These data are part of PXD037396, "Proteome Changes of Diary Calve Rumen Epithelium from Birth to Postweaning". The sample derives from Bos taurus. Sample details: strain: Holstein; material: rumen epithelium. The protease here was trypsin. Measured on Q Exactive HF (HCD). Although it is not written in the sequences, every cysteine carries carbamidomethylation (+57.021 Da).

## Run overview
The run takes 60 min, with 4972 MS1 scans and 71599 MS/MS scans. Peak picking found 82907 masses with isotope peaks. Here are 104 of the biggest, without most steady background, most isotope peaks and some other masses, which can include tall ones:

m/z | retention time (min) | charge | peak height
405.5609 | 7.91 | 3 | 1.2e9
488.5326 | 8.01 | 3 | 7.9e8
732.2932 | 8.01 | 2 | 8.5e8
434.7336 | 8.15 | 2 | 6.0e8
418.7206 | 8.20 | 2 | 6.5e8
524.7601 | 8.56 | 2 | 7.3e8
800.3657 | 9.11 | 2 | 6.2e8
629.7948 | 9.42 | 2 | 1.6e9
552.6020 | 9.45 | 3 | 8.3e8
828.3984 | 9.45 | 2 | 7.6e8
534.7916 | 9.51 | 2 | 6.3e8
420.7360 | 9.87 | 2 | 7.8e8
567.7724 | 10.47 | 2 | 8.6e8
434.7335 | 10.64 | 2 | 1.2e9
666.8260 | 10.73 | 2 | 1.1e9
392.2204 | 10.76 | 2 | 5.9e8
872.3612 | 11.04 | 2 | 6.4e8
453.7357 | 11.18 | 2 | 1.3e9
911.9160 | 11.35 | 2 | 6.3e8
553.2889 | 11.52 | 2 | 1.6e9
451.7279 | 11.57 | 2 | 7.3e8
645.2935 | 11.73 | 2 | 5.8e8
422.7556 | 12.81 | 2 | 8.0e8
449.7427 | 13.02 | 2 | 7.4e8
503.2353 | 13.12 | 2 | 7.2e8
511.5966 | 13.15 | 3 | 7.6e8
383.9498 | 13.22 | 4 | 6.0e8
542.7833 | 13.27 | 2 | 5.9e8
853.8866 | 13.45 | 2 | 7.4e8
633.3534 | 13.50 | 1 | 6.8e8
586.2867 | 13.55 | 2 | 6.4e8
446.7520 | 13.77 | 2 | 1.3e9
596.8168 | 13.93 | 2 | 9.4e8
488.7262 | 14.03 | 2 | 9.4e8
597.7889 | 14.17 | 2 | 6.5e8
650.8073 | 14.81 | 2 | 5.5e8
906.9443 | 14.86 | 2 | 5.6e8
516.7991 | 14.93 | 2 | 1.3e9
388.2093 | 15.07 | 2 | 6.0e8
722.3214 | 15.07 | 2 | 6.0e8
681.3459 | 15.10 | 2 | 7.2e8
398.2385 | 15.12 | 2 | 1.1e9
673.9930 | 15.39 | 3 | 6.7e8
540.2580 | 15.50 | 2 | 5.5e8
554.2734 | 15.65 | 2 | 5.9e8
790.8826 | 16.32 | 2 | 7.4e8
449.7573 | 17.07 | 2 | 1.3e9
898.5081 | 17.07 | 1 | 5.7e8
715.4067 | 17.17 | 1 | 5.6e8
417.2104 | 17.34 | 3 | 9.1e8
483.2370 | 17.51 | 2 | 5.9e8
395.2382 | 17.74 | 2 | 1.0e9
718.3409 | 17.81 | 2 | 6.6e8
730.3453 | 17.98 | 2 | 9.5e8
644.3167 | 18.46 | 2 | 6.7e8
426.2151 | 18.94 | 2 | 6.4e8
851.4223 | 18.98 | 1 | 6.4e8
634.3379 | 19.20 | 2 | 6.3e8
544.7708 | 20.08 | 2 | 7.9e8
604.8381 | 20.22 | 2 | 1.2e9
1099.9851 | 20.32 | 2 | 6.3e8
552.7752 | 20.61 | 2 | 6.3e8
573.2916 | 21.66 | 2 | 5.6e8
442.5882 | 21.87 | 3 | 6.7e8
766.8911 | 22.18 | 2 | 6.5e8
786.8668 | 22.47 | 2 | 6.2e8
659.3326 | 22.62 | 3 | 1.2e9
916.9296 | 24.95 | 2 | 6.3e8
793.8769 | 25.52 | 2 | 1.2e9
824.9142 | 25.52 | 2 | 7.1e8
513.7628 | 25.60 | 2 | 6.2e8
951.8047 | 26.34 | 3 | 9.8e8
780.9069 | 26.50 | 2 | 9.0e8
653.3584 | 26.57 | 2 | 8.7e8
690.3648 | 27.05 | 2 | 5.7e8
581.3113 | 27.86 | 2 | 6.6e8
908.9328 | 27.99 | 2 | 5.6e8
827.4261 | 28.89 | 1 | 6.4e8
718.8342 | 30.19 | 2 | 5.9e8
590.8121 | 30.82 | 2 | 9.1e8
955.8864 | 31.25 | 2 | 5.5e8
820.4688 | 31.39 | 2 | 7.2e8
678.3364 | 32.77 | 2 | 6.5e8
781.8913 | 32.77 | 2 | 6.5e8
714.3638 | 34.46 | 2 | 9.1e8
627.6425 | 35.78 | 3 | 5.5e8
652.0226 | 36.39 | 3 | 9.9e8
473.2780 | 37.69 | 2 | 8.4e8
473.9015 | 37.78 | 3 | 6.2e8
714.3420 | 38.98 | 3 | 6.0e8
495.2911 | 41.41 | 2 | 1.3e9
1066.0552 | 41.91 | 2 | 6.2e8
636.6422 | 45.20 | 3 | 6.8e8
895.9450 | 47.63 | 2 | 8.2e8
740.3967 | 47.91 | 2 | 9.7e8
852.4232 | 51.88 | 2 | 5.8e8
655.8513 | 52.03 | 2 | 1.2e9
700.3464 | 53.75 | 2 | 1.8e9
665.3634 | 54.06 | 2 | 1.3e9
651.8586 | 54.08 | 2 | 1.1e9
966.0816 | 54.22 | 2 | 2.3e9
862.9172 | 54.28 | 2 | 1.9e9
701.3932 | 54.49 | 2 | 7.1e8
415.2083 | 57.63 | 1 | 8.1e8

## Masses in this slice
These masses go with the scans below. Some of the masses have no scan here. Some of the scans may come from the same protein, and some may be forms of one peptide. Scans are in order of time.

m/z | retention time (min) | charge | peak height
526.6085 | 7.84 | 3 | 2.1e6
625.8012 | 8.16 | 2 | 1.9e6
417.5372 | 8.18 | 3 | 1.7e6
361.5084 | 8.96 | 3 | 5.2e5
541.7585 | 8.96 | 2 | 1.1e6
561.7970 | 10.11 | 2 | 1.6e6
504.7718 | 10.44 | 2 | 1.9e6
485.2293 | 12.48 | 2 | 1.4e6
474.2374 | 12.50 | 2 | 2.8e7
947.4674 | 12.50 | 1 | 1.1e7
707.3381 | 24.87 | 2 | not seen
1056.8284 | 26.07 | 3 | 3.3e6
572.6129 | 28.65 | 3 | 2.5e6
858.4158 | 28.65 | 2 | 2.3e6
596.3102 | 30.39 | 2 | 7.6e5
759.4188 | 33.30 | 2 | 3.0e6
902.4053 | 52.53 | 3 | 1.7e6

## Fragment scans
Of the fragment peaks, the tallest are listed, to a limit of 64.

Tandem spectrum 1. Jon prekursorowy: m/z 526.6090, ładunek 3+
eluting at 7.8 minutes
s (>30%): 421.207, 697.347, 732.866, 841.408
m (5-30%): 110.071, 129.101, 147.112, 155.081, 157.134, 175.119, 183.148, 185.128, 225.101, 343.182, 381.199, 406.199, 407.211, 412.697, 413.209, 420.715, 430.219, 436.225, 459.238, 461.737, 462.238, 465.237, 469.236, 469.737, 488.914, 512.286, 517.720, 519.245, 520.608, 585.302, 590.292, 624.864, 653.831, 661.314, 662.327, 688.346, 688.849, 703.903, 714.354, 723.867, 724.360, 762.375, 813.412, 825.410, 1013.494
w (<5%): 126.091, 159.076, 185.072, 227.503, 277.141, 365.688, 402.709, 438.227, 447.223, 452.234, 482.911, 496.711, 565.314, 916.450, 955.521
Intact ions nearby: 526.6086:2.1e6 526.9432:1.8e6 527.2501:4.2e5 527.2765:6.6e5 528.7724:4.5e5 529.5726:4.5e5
Fragment assignments:
  175.119 y1 +R
  519.245 y4 +SQE
  590.292 y5 +A
  661.314 y6 +A
  762.375 y7 +T
  430.219 y8++ +P
  916.450 y9 +G
  1013.494 y10 +P
  585.302 y11++ +R
  653.831 y12++ +H
  436.225 y12+++
  697.347 y13++ +S
  465.237 y13+++
  732.866 y14++ +A
  488.914 y14+++
  185.128 b2 +LA
  565.314 b5 +SHR
  841.408 y8-H2O
  421.207 y8-H2O++
  688.346 y13-H2O++
  688.849 y13-NH3++
  723.867 y14-H2O++
  724.360 y14-NH3++
  157.134 a2
  520.608 parent-H2O+++
  155.081 internal PG
  159.076 internal AS
  381.199 internal SHR
  452.234 internal ASHR
  110.071 Imm-H
Matches: {"LASHRPGPTAASQER": "99%"}
Source protein: Chromosome 23 C6orf132 homolog (C23H6orf132, A0A3Q1LLX1)

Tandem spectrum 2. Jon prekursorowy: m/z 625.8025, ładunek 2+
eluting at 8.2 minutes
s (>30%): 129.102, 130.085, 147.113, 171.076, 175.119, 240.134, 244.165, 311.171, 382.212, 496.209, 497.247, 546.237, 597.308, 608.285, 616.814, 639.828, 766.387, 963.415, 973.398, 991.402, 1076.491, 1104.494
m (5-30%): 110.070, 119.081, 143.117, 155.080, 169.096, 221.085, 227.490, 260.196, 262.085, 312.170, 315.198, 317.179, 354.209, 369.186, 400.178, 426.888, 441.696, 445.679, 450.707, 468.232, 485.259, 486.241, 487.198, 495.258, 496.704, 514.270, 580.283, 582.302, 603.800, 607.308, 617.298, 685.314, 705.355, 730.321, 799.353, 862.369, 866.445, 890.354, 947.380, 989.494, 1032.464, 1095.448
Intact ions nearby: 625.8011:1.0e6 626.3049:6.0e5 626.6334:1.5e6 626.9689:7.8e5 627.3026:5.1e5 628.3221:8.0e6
Fragment assignments:
  147.113 y1 +K
  260.196 y2 +I
  705.355 y6
  989.494 y8 +QR
  495.258 y8++
  262.085 b2 +TC
  546.237 b4 +QR
  730.321 b6 +PS
  890.354 b7 +C
  445.679 b7++
  991.402 b8 +T
  496.209 b8++
  1104.494 b9 +I
  129.102 y1-H2O
  130.085 y1-NH3
  973.398 b8-H2O
  487.198 b8-H2O++
  1076.491 a9
  617.298 parent-NH3++
Matches: {"TCQRPSCTIK": "99%"}
Source protein: Ly6/PLAUR domain-containing protein 5 (LYPD5, A6QP04)

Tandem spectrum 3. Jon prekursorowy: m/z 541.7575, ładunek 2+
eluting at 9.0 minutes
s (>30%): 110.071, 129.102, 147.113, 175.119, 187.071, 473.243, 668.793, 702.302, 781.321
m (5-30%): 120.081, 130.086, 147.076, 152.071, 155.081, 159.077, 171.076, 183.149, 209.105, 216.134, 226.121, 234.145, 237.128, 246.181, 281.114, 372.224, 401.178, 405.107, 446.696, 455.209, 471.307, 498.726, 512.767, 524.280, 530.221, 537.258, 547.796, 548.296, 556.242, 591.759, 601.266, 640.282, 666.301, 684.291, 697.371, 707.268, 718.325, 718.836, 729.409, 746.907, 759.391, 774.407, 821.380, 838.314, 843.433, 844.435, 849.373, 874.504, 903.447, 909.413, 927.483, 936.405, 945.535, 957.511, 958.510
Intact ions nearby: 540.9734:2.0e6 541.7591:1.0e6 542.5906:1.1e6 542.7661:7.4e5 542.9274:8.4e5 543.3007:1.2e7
Fragment assignments:
  147.113 y1 +K
  234.145 y2 +S
  401.178 b3 +RED
  530.221 b4 +E
  702.302 b6 +AT
  849.373 b7 +F
  936.405 b8 +S
  129.102 y1-H2O
  130.086 y1-NH3
  216.134 y2-H2O
  684.291 b6-H2O
  821.380 a7
  120.081 Imm-F
Matches: {"REDEATFSK": "99%"}
Source protein: Acylglycerol kinase, mitochondrial (AGK, A6QR07)

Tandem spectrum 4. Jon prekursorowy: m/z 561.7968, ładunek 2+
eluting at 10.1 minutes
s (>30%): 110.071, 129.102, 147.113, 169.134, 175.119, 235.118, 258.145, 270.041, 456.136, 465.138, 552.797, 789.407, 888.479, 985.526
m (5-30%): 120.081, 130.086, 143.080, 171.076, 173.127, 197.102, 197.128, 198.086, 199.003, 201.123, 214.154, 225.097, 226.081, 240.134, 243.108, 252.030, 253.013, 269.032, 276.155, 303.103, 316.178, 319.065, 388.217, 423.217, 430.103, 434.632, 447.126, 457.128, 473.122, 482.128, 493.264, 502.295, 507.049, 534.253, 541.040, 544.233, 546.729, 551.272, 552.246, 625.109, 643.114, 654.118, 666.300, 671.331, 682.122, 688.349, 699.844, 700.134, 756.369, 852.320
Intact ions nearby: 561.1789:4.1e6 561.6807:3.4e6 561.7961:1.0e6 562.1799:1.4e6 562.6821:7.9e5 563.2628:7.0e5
Fragment assignments:
  175.119 y1 +R
  502.295 y4 +VVE
  316.178 y5++ +E
  688.349 y6 +G
  789.407 y7 +T
  888.479 y8 +V
  985.526 y9 +P
  493.264 y9++
  235.118 b2 +HP
  671.331 y6-NH3
  552.797 parent-H2O++
  240.134 internal VTG-H2O
  258.145 internal VTG
  110.071 Imm-H
Matches: {"HPVTGEVVER": "99%"}
Source protein: Chromosome 23 C6orf132 homolog (C23H6orf132, A0A3Q1LLX1)

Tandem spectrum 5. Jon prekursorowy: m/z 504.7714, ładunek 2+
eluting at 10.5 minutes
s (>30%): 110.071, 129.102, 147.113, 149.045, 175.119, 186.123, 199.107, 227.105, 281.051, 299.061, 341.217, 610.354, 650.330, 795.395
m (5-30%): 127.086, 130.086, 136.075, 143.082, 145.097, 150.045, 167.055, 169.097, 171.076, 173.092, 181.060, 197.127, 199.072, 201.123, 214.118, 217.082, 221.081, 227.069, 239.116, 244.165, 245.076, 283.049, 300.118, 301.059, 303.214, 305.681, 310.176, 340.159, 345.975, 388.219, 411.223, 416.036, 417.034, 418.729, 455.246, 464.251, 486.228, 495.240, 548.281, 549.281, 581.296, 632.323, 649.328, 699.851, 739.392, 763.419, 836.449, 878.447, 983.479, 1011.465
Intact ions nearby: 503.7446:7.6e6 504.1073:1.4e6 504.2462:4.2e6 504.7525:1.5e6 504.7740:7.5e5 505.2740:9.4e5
Fragment assignments:
  147.113 y1 +K
  244.165 y2 +P
  341.217 y3 +P
  610.354 y6 +PAT
  305.681 y6++
  739.392 y7 +E
  836.449 y8 +P
  418.729 y8++
  173.092 b2 +AT
  129.102 y1-H2O
  130.086 y1-NH3
  145.097 a2
  464.251 internal PATPP
Matches: {"ATPEPATPPK": "99%"}
Source protein: Chromosome 23 C6orf132 homolog (C23H6orf132, A0A3Q1LLX1)

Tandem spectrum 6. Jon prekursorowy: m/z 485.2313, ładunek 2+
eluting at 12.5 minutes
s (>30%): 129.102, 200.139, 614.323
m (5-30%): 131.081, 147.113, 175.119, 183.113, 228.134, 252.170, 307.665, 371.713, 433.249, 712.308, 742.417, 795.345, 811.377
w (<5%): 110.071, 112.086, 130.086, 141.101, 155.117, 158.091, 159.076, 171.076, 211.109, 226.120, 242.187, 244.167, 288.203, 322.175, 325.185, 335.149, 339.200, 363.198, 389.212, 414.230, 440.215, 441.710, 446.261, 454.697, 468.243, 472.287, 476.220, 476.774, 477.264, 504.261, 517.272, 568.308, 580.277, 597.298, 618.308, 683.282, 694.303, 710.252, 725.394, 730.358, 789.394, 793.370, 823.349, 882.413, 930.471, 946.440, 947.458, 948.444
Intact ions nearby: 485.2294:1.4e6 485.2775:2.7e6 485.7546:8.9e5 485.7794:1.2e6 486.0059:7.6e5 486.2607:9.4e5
Fragment assignments:
  147.113 y1 +K
  446.261 y4 +EGL
  712.308 y6 +ED[Cation:Na]
  811.377 y7 +V
  882.413 y8 +A
  441.710 y8++
  159.076 b2 +SA
  710.252 b7
  823.349 b8 +L
  129.102 y1-H2O
  130.086 y1-NH3
  242.187 y2-H2O
  694.303 y6-H2O
  793.370 y7-H2O
  131.081 a2
  795.345 a8
  476.220 parent-H2O++
Matches: {"SAVEDEGLK, carrying a sodium ion in place of a proton (+21.982 Da) at an undetermined site": "40%"}
Source protein: Heat shock 70 kDa protein 1A (HSPA1A, Q27975) (or a close relative), if the peptide is right

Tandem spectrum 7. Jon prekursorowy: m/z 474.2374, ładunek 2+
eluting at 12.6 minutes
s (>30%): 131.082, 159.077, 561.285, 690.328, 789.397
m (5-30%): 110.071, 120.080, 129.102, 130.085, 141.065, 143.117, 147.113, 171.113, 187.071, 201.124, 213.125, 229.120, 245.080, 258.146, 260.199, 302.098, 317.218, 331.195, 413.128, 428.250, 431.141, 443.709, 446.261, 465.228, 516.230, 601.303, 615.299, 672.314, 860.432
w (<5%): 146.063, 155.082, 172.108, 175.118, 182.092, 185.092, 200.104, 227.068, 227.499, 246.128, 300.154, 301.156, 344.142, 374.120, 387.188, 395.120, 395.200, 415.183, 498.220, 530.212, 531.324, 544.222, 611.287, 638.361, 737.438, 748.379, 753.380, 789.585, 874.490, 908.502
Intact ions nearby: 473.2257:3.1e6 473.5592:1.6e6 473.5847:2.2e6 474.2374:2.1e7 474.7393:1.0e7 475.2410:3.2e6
Fragment assignments:
  147.113 y1 +K
  260.199 y2 +L
  317.218 y3 +G
  446.261 y4 +E
  561.285 y5 +D
  690.328 y6 +E
  789.397 y7 +V
  395.200 y7++
  860.432 y8 +A
  159.077 b2 +SA
  258.146 b3 +V
  387.188 b4 +E
  129.102 y1-H2O
  130.085 y1-NH3
  428.250 y4-H2O
  672.314 y6-H2O
  141.065 b2-H2O
  131.082 a2
  465.228 parent-H2O++
  143.117 internal AV-CO
  171.113 internal AV
  187.071 internal EG
  201.124 internal VE-CO
  229.120 internal VE
  300.154 internal AVE
  302.098 internal DEG
  374.120 internal EDE
  415.183 internal AVED
  431.141 internal EDEG
Matches: {"SAVEDEGLK": "99%"}
Source protein: Heat shock 70 kDa protein 1A (HSPA1A, Q27975) (or a close relative)

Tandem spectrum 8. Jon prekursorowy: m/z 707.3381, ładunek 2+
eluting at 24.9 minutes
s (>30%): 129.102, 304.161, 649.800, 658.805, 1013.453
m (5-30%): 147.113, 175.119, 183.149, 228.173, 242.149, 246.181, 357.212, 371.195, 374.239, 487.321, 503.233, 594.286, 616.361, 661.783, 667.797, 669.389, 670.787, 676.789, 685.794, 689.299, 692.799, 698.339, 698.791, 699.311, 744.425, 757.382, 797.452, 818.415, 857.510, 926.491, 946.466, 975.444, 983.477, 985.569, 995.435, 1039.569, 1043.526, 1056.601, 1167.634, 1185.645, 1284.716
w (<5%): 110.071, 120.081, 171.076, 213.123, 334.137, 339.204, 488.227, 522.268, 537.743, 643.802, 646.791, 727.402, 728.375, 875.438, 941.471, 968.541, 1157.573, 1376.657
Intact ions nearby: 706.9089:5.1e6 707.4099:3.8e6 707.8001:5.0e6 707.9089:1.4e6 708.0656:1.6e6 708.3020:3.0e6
Fragment assignments:
  147.113 y1 +K
  818.415 y9
  946.466 y11 +GA
  1043.526 y12 +P
  522.268 y12++
  1157.573 y14 +GG
  129.102 y1-H2O
  698.339 parent-H2O++
  120.081 Imm-F
Matches: {"QGAGGPGAGGFGAQGPK": "50%"}
Source protein: Heat shock 70 kDa protein 1A (HSPA1A, Q27975) (or a close relative), if the peptide is right

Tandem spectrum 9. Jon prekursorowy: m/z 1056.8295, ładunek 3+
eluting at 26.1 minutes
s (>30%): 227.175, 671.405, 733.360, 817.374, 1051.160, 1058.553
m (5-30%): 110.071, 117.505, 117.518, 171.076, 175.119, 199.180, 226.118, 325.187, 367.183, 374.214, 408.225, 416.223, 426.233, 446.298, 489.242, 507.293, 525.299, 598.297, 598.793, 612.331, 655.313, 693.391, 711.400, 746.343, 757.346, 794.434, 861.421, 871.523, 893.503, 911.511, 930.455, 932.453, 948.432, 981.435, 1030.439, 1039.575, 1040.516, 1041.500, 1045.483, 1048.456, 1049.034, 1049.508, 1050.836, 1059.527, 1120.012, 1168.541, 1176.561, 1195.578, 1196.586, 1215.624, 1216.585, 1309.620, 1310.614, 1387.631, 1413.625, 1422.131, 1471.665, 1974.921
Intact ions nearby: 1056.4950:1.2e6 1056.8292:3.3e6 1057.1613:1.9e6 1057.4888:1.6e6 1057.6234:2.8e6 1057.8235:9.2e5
Fragment assignments:
  175.119 y1 +R
  374.214 y3 +AQ
  489.242 y4 +D
  746.343 y6 +QE
  817.374 y7 +A
  930.455 y8 +L
  1195.578 y10 +HQ
  598.297 y10++
  1309.620 y11 +N
  655.313 y11++
  1168.541 y20++
  1422.131 y24++
  1471.665 y25++ +V
  981.435 y25+++
  227.175 b2 +LL
  1120.012 b19++
  1176.561 b20++ +L
  1040.516 y9-H2O
  1041.500 y9-NH3
  1413.625 y24-NH3++
  199.180 a2
  1050.836 parent-H2O+++
  1051.160 parent-NH3+++
  110.071 Imm-H
  1196.586 y10 M+1
  1310.614 y11 M+1
Matches: {"LLVSMCQ[Deamidated]GNRDENQNVNHQLAQEDAQR": "40%", "LLVSMCQGNRDEN[Deamidated]QNVNHQLAQEDAQR": "10%", "LLVSMCQGNRDENQNVNHQLAQEDAQR isolated at M+1": "10%", "LLVSMCQGNRDENQN[Deamidated]VNHQLAQEDAQR": "10%"}
Source protein: Annexin A7 (ANXA7, P20072), if the peptide is right

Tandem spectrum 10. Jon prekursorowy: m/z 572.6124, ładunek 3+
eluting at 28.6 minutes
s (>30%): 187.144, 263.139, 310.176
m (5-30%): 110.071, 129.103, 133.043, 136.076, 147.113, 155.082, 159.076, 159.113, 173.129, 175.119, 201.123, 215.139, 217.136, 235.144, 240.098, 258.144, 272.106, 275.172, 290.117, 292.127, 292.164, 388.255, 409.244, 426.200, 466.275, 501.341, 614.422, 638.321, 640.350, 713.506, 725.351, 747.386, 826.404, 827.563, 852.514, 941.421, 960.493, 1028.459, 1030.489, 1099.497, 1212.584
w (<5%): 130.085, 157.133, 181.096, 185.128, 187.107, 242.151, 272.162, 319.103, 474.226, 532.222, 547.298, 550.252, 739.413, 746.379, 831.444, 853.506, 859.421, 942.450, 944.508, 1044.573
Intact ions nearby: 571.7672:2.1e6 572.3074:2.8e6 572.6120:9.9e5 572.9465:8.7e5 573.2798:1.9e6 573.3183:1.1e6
Fragment assignments:
  147.113 y1 +K
  466.275 y3 +YR
  638.321 y5 +GD
  725.351 y6 +S
  826.404 y7 +T
  941.421 y8 +D
  1028.459 y9 +S
  1099.497 y10 +A
  550.252 y10++
  1212.584 y11 +I
  215.139 b2 +TL
  272.162 b3 +G
  129.103 y1-H2O
  130.085 y1-NH3
  187.144 a2
  272.106 internal GTM-H2O
  290.117 internal GTM
  136.076 Imm-Y
Matches: {"TLGTMIASDTSGDYRK": "99%"}
Source protein: Annexin A7 (ANXA7, P20072)

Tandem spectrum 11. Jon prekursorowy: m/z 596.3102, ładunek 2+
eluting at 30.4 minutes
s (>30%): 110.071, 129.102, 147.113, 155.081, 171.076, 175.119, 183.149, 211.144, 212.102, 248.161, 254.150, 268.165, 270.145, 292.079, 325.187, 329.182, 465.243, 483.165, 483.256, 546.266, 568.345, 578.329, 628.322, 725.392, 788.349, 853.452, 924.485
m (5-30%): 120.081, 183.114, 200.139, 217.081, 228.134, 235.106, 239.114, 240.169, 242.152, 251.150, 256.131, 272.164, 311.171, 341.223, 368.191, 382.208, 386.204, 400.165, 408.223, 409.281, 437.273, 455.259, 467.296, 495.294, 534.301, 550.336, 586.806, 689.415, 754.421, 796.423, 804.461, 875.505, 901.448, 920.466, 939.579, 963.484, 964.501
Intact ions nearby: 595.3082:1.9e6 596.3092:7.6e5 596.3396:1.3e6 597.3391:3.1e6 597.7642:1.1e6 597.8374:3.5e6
Fragment assignments:
  147.113 y1 +K
  546.266 y5
  920.466 y8 +FLN
  272.164 b3 +ATV
  129.102 y1-H2O
  155.081 b2-H2O
  254.150 b3-H2O
  725.392 b7-H2O
  796.423 b8-H2O
  120.081 Imm-F
Matches: {"ATVFLNPAACK": "90%"}
Source protein: Acylglycerol kinase, mitochondrial (AGK, A6QR07)

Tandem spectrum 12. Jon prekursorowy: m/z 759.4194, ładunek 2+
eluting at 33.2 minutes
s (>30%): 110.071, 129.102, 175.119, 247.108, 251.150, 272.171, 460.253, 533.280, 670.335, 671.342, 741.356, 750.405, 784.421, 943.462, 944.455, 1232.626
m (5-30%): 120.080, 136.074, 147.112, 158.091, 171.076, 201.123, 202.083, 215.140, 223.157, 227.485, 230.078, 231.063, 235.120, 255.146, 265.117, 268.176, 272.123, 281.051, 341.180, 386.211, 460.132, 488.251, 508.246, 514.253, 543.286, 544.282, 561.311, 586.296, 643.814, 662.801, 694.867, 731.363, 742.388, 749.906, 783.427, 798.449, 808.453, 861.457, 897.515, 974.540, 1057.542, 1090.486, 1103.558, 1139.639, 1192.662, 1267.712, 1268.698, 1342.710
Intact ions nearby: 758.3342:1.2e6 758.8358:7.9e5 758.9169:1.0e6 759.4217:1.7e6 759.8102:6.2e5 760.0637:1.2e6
Fragment assignments:
  175.119 y1 +R
  561.311 y5
  861.457 y8 +SNV
  974.540 y9 +L
  1232.626 y11 +EE
  694.867 y12++ +R
  543.286 b4
  1342.710 b12
  158.091 y1-NH3
  268.176 b2-NH3
  749.906 parent-H2O++
  750.405 parent-NH3++
Matches: {"KREELSNVLAAMR isolated at M+1": "90%"}
Source protein: Large ribosomal subunit protein eL36 (RPL36, Q3T171)

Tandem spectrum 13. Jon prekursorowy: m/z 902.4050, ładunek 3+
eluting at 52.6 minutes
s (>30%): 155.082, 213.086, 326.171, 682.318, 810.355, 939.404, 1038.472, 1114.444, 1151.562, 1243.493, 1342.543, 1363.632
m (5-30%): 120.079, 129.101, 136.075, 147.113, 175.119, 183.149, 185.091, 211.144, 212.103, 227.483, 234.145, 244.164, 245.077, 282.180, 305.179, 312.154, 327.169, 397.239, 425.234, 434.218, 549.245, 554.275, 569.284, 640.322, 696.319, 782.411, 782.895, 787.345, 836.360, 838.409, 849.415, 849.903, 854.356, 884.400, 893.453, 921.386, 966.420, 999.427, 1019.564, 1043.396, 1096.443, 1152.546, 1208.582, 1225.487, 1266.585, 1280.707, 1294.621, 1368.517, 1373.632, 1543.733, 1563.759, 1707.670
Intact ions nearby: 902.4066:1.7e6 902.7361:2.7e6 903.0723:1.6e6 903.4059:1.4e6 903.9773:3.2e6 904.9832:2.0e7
Fragment assignments:
  147.113 y1 +K
  234.145 y2 +S
  305.179 y3 +A
  434.218 y4 +E
  549.245 y5 +D
  696.319 y6 +F
  810.355 y7 +N
  939.404 y8 +E
  1038.472 y9 +V
  1151.562 y10 +L
  1266.585 y11 +D
  1363.632 y12 +P
  682.318 y12++
  282.180 b3 +APL
  640.322 b7
  884.400 b9 +ED
  999.427 b10 +D
  1114.444 b11 +D
  1243.493 b12 +E
  1342.543 b13 +V
  129.101 y1-H2O
  921.386 y8-H2O
  1096.443 b11-H2O
  1225.487 b12-H2O
  183.149 internal PL-CO
  185.091 internal PD-CO
  211.144 internal PL
  213.086 internal PD
  245.077 internal ED
  312.154 internal VPD
  326.171 internal EVP
  120.079 Imm-F
Matches: {"APLATGEEDDDEVPDLVENFDEASK": "99%"}
Source protein: Transcription factor BTF3 (BTF3, F6PWU2)

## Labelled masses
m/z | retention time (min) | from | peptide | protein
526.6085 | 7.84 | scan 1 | LASHRPGPTAASQER | C23H6orf132
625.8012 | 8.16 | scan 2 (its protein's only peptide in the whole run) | TCQRPSCTIK | LYPD5 (rests on one peptide)
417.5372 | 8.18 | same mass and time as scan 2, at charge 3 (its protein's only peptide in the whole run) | TCQRPSCTIK | LYPD5 (rests on one peptide)
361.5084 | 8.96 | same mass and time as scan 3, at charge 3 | REDEATFSK | AGK
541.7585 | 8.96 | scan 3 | REDEATFSK | AGK
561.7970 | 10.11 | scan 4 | HPVTGEVVER | C23H6orf132
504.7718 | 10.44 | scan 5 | ATPEPATPPK | C23H6orf132
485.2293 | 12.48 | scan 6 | SAVEDEGLK + a sodium ion in place of a proton (+21.982 Da) (site open) (only a guess) | HSPA1A (or a close relative), if the peptide is right
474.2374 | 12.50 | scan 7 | SAVEDEGLK | HSPA1A (or a close relative)
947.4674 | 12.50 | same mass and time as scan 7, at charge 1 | SAVEDEGLK | HSPA1A (or a close relative)
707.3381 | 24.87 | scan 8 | QGAGGPGAGGFGAQGPK (uncertain) | HSPA1A (or a close relative), if the peptide is right
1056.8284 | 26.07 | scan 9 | LLVSMCQ[Deamidated]GNRDENQNVNHQLAQEDAQR (only a guess) | ANXA7, if the peptide is right
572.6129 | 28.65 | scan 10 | TLGTMIASDTSGDYRK | ANXA7
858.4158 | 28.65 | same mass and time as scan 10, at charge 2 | TLGTMIASDTSGDYRK | ANXA7
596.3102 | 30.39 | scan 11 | ATVFLNPAACK | AGK
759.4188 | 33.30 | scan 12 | KREELSNVLAAMR isolated at M+1 | RPL36
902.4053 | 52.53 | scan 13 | APLATGEEDDDEVPDLVENFDEASK | BTF3

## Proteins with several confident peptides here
- Scans 1, 4 and 5: 3 peptides of Chromosome 23 C6orf132 homolog (C23H6orf132, A0A3Q1LLX1). These scans cover residues 485-499, 649-658 and 920-929 of its 1288 residues.
- Scans 3 and 11: 2 peptides of Acylglycerol kinase, mitochondrial (AGK, A6QR07). These scans cover residues 63-73 and 138-146 of its 420 residues.